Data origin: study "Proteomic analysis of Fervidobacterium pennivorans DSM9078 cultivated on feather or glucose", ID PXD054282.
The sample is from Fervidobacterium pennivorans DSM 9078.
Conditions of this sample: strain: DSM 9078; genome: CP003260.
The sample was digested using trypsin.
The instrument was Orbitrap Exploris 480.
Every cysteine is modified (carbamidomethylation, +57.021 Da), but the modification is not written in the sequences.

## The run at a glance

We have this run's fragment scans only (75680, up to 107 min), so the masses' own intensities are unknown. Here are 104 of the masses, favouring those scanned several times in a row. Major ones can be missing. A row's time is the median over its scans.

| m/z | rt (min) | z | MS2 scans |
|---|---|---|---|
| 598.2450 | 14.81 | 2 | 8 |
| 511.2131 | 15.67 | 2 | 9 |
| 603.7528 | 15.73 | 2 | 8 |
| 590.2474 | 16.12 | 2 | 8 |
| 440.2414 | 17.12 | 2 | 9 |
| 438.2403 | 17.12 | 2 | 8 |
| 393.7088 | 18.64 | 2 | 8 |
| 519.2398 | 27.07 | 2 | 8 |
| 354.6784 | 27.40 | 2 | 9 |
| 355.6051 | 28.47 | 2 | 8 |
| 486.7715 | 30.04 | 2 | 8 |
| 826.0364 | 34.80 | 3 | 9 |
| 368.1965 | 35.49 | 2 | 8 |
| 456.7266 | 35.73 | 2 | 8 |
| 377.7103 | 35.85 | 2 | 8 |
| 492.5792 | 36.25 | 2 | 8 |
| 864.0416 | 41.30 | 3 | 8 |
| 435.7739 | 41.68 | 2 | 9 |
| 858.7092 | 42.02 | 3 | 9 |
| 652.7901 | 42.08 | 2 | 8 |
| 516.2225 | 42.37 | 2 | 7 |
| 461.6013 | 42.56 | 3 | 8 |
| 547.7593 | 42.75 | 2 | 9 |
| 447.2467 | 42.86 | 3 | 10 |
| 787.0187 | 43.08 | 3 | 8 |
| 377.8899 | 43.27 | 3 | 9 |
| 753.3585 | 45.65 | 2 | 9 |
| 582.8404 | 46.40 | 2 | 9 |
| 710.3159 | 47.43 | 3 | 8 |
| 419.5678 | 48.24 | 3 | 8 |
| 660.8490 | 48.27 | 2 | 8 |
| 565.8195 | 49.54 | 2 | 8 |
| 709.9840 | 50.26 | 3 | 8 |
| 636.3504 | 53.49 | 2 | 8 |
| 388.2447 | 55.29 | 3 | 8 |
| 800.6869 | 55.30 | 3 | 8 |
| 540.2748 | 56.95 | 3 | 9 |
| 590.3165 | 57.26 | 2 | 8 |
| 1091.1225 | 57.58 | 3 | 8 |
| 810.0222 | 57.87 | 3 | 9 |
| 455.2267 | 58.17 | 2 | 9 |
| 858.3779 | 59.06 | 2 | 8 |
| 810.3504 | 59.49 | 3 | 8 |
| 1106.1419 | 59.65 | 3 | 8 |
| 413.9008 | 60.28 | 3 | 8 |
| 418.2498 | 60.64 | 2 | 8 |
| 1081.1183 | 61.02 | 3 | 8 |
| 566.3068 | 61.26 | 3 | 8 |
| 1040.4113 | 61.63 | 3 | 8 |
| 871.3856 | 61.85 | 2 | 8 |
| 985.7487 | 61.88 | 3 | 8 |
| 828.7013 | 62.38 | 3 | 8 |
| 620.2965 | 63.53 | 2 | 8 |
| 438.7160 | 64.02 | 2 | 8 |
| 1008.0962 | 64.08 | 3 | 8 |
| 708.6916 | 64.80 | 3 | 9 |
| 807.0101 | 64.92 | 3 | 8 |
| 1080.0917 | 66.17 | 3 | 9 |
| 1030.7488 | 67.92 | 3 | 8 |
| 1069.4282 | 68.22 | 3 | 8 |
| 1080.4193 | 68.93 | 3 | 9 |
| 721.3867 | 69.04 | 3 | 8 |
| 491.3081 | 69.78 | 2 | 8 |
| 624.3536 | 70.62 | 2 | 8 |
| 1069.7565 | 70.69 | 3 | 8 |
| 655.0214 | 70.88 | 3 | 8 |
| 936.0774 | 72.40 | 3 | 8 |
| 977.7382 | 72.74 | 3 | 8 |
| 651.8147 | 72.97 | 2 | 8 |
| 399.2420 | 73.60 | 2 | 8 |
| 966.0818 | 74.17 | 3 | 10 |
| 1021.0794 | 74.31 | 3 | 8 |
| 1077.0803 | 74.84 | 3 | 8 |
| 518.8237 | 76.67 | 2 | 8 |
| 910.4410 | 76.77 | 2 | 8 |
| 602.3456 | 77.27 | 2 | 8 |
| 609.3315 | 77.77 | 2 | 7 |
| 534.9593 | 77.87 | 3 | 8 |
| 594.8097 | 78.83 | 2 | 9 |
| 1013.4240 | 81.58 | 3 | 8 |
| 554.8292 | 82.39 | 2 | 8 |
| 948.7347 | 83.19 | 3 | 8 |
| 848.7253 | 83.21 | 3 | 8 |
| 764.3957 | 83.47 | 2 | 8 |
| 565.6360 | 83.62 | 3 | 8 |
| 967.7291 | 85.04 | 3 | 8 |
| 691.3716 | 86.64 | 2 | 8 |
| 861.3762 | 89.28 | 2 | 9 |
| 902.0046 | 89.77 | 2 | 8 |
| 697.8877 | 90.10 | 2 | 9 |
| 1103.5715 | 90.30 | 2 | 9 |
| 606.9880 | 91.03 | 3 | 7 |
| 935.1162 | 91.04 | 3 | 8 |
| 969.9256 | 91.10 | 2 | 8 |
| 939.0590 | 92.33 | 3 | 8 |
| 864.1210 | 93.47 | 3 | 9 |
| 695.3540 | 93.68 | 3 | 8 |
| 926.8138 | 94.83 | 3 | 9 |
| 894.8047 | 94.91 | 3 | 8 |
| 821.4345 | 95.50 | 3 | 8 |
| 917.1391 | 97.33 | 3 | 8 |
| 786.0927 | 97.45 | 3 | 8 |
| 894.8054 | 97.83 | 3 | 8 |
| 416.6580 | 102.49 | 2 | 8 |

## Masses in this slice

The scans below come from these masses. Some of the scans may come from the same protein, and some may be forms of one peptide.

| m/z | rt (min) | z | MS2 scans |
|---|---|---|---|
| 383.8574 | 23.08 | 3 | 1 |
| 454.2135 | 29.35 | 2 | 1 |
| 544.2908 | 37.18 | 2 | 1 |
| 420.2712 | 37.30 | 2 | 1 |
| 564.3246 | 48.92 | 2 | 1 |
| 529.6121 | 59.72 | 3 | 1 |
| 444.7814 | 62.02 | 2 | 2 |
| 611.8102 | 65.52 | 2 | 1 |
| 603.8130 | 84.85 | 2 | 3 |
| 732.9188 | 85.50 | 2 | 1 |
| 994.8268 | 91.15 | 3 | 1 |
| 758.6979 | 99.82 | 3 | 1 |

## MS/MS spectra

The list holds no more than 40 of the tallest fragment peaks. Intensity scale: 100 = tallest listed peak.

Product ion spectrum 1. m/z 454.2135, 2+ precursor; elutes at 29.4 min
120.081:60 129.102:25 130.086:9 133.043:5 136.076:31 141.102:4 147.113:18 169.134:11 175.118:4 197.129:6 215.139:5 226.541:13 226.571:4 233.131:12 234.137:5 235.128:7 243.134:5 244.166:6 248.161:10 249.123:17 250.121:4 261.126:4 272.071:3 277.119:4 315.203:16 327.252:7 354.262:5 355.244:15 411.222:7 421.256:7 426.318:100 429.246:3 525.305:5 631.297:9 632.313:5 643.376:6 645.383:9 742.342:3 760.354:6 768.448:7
Best candidate: FEGYYTK (very high)
Ion assignments: 120.081 [imm. F], 136.076 [imm. Y], 129.102 [y1-H2O], 147.113 [y1], 249.123 [a2], 248.161 [y2], 631.297 [y5], 130.086 [y1-NH3], 411.222 [y3], 760.354 [y6], 277.119 [b2], 742.342 [y6-H2O]

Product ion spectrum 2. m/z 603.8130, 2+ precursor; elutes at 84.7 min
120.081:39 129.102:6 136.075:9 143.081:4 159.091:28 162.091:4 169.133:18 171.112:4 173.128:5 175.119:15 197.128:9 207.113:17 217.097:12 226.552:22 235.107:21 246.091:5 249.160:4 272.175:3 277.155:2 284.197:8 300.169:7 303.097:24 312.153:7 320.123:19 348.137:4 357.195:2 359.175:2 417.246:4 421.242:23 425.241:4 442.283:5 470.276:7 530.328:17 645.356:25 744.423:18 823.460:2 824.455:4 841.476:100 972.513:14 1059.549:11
Best candidate: FSMPVDILER (very high)
Ion assignments: 841.476 [y7], 120.081 [imm. F], 645.356 [y5], 421.242 [y7^2], 235.107 [b2], 744.423 [y6], 169.133 [int. PV-CO], 207.113 [a2], 530.328 [y4], 175.119 [y1], 972.513 [y8], 217.097 [b2-H2O], 1059.549 [y9], 197.128 [int. PV], 312.153 [int. PVD], 417.246 [y3], 425.241 [int. PVDI], 824.455 [y7-NH3], 348.137 [b3-H2O], 823.460 [y7-H2O]

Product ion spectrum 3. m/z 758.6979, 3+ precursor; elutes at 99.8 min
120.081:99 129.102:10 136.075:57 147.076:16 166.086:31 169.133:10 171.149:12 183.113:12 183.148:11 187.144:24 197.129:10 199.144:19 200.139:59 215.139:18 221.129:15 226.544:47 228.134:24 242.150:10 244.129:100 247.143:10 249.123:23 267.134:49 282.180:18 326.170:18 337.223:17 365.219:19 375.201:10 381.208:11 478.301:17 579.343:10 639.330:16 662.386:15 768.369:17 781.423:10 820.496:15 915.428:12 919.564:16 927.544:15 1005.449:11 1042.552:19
Best candidate: TLDEAVKEAVGDMFEFVMSR (low)
Ion assignments: 120.081 [imm. F], 187.144 [a2], 228.134 [int. AVG], 215.139 [b2], 768.369 [y6], 639.330 [y5], 915.428 [y7], 197.129 [b2-H2O]

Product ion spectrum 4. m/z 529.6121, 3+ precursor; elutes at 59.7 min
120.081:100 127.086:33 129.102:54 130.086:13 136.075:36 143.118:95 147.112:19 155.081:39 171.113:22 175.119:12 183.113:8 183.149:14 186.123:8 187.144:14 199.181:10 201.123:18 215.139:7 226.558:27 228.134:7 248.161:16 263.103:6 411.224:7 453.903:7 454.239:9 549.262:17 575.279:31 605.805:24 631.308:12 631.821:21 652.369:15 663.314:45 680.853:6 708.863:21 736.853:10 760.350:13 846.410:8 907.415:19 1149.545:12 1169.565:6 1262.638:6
Compared with scan 1, this peptide measures about 679.40 Da heavier. Shared peaks include scan 1's y1, y2, y3, y5 and y6.
Best candidate: GLGPLGGKFEGYYTK (very high)
Ion assignments: 120.081 [imm. F], 143.118 [a2], 129.102 [y1-H2O], 155.081 [int. GP], 136.075 [imm. Y], 127.086 [int. GP-CO], 575.279 [y10^2], 171.113 [b2], 631.821 [y11^2], 708.863 [y13^2], 907.415 [y7], 147.112 [y1], 248.161 [y2], 760.350 [y6], 130.086 [y1-NH3], 631.308 [y5], 1149.545 [y10], 454.239 [y12^3 isotope], 186.123 [int. GK], 228.134 [b3], 453.903 [y12^3], 411.224 [y3], 1262.638 [y11]

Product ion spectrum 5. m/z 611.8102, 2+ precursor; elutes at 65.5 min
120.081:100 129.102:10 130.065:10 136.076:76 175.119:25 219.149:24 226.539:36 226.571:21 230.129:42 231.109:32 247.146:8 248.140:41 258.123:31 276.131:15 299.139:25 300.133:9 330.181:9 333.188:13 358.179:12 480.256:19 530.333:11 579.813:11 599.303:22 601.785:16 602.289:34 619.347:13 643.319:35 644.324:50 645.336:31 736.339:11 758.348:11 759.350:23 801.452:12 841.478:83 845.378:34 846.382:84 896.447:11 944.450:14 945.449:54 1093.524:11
Relative to scan 2, the neutral mass is about 15.99 Da heavier. Shared peaks include scan 2's y1, y4 and y7.
Best candidate: FSM[Oxidation]PVDILER (high)
Ion assignments: 120.081 [imm. F], 841.478 [y7], 175.119 [y1], 579.813 [p-CH4SO^2], 530.333 [y4]
Probable second peptide in the scan: QFVSDYFTGR (2+, m/z 610.29): 333.188 [y3], 480.256 [y4], 643.319 [y5], 758.348 [y6], 845.378 [y7], 944.450 [y8]

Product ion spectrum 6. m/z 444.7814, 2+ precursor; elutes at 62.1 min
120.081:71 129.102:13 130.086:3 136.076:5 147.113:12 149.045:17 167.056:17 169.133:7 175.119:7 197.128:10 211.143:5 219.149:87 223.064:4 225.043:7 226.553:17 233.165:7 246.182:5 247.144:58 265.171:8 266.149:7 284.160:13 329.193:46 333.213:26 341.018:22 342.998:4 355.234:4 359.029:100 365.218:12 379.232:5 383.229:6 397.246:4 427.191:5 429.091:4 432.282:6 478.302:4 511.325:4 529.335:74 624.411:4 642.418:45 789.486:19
Best candidate: VFLPVSVK (very high)
Ion assignments: 219.149 [a2], 529.335 [y5], 120.081 [imm. F], 247.144 [b2], 642.418 [y6], 333.213 [y3], 789.486 [y7], 129.102 [y1-H2O], 284.160 [int. PVS], 147.113 [y1], 197.128 [int. PV], 265.171 [y5^2], 169.133 [int. PV-CO], 266.149 [int. PVS-H2O], 383.229 [int. PVSV], 432.282 [y4], 246.182 [y2], 211.143 [int. LP], 624.411 [y6-H2O], 511.325 [y5-H2O], 397.246 [int. LPVS], 130.086 [y1-NH3]

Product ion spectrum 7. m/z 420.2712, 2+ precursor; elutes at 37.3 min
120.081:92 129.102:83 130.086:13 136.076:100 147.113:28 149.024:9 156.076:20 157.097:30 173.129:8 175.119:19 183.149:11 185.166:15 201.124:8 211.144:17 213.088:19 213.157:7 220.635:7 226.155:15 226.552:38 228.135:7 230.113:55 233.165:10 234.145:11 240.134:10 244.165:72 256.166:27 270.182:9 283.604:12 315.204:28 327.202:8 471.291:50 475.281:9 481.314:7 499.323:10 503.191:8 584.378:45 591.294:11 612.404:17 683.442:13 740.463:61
Best candidate: VGVIGVAPK (very high)
Ion assignments: 129.102 [a2], 244.165 [y2], 740.463 [y8], 471.291 [y5], 584.378 [y6], 157.097 [b2], 147.113 [y1], 315.204 [y3], 256.166 [b3], 226.155 [y2-H2O], 130.086 [y1-NH3], 683.442 [y7], 270.182 [int. GVI], 327.202 [int. GVIG], 228.135 [int. GVA]

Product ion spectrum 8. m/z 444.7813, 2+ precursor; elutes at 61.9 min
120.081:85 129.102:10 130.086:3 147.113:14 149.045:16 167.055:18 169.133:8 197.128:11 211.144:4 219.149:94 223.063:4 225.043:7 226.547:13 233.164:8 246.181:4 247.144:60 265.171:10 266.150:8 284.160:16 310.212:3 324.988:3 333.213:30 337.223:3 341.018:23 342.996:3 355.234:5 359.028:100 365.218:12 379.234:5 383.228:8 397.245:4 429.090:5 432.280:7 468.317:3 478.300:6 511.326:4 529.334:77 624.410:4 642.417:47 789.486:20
Same precursor as scan 6 and at about the same time. Recurring here: scan 6's y1, y2, y3, y4, y5, y5^2, y6 and y7.
Best candidate: VFLPVSVK (very high)
Ion assignments: 219.149 [a2], 120.081 [imm. F], 529.334 [y5], 247.144 [b2], 642.417 [y6], 333.213 [y3], 789.486 [y7], 284.160 [int. PVS], 147.113 [y1], 197.128 [int. PV], 129.102 [y1-H2O], 265.171 [y5^2], 169.133 [int. PV-CO], 383.228 [int. PVSV], 266.150 [int. PVS-H2O], 432.280 [y4], 624.410 [y6-H2O], 246.181 [y2], 511.326 [y5-H2O], 397.245 [int. LPVS], 211.144 [int. LP], 130.086 [y1-NH3], 310.212 [int. LPV]

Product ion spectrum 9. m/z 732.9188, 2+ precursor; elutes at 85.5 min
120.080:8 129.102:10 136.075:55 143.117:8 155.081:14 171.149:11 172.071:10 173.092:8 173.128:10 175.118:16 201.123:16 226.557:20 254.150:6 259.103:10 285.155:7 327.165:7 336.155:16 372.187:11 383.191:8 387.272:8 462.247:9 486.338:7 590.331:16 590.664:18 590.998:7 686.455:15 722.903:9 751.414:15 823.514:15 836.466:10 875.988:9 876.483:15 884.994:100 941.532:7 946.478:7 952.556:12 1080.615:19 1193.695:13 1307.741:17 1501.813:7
Best candidate: VVSEGIVFTLVSSK (low) or NGISTKLMNVFLK (very low)
Ion assignments for the first candidate: 590.331 [y11^2], 171.149 [a2], 129.102 [y1-H2O], 120.080 [imm. F]

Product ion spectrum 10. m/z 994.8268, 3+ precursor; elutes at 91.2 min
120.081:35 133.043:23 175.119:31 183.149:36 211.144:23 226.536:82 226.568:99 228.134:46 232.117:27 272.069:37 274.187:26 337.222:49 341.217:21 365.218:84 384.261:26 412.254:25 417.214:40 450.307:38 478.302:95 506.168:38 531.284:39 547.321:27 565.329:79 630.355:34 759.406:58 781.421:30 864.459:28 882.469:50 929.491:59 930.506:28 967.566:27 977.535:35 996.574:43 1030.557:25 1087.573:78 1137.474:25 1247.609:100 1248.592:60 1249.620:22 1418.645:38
Best candidate: GGLLALGDLHALM[Oxidation]GDGEVCGTGIEVAGEVR (high)
Ion assignments: 1247.609 [y12], 1087.573 [y11], 929.491 [y9], 759.406 [y7], 228.134 [b3], 531.284 [y5], 630.355 [y6], 175.119 [y1], 274.187 [y2], 384.261 [a5], 412.254 [b5], 1030.557 [y10], 133.043 [imm. C(cam)], 341.217 [b4]

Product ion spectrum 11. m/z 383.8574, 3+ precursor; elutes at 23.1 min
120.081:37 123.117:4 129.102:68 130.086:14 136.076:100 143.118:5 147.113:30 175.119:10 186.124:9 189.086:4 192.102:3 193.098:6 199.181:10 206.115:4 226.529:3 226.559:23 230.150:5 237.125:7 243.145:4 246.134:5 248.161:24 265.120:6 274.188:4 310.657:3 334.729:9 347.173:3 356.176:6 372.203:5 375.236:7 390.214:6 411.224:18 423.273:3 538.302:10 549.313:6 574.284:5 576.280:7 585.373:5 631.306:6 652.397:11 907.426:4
Relative to scan 1, this peptide measures about 242.14 Da heavier. Recurring here: scan 1's y1, y2, y3 and y5.
Best candidate: GGKFEGYYTK (very high)
Ion assignments: 136.076 [imm. Y], 129.102 [y1-H2O], 120.081 [imm. F], 147.113 [y1], 248.161 [y2], 411.224 [y3], 130.086 [y1-NH3], 186.124 [int. GK], 576.280 [b6], 237.125 [int. YT-CO], 265.120 [int. YT], 390.214 [b4], 631.306 [y5], 372.203 [b4-H2O], 230.150 [y2-H2O], 574.284 [y4], 206.115 [y3^2], 243.145 [b3], 907.426 [y7]

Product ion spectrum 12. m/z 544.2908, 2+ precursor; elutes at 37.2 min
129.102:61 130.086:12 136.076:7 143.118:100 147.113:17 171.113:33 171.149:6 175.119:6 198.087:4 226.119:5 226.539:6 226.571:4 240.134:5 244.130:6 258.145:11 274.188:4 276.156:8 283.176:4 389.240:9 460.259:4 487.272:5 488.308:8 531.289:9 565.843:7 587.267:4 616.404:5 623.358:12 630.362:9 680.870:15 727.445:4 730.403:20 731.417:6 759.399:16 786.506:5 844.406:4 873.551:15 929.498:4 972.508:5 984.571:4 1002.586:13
Relative to scan 10, this peptide measures about 1894.89 Da lighter. The peaks in common include scan 10's y1, y2, y5, y6, y7 and y9.
Best candidate: GTGIEVAGEVR (high)
Ion assignments: 759.399 [y7], 531.289 [y5], 630.362 [y6], 175.119 [y1], 460.259 [y4], 929.498 [y9], 198.087 [b3-H2O], 274.188 [y2]

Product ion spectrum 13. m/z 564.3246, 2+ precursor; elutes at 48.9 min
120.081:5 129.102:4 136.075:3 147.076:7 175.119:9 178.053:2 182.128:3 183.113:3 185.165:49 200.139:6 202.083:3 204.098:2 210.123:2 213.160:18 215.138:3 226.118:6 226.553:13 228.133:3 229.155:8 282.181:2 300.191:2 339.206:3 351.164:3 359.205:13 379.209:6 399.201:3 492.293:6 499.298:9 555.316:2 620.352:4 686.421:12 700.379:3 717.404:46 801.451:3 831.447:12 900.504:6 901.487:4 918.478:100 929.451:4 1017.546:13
Best candidate: QVVDPLVTTR (moderate)
Ion assignments: 359.205 [y3-H2O], 686.421 [y6], 175.119 [y1], 900.504 [y8], 200.139 [a2], 801.451 [y7], 228.133 [b2], 210.123 [b2-H2O], 555.316 [p-H2O^2]

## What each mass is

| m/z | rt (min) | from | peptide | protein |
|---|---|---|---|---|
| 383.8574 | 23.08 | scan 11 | GGKFEGYYTK | Acetamidase/formamidase (H9UBG0) |
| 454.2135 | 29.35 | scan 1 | FEGYYTK | Acetamidase/formamidase (H9UBG0) |
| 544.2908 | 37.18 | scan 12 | GTGIEVAGEVR | Acetamidase/formamidase (H9UBG0) |
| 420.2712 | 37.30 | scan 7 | VGVIGVAPK | Acetamidase/formamidase (H9UBG0) |
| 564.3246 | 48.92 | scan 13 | QVVDPLVTTR (uncertain) | Acetamidase/formamidase (H9UBG0), if the peptide is right |
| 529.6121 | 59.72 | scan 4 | GLGPLGGKFEGYYTK | Acetamidase/formamidase (H9UBG0) |
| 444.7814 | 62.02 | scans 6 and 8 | VFLPVSVK | Acetamidase/formamidase (H9UBG0) |
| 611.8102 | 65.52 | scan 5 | FSM[Oxidation]PVDILER | Acetamidase/formamidase (H9UBG0) |
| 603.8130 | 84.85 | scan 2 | FSMPVDILER | Acetamidase/formamidase (H9UBG0) |
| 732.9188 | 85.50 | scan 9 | VVSEGIVFTLVSSK (uncertain) | Acetamidase/formamidase (H9UBG0), if the peptide is right |
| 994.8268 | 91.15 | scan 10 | GGLLALGDLHALM[Oxidation]GDGEVCGTGIEVAGEVR | Acetamidase/formamidase (H9UBG0) |
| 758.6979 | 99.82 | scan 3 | TLDEAVKEAVGDMFEFVMSR (uncertain) | Acetamidase/formamidase (H9UBG0), if the peptide is right |

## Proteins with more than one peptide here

- Scans 1, 2, 4, 5, 6, 7, 8, 10, 11 and 12: 8 peptides of Acetamidase/formamidase (Ferpe_0733, H9UBG0). These scans cover residues 97-111, 133-141, 168-205 and 286-295 of its 300 residues. Scans 3, 9 and 13 may belong here too.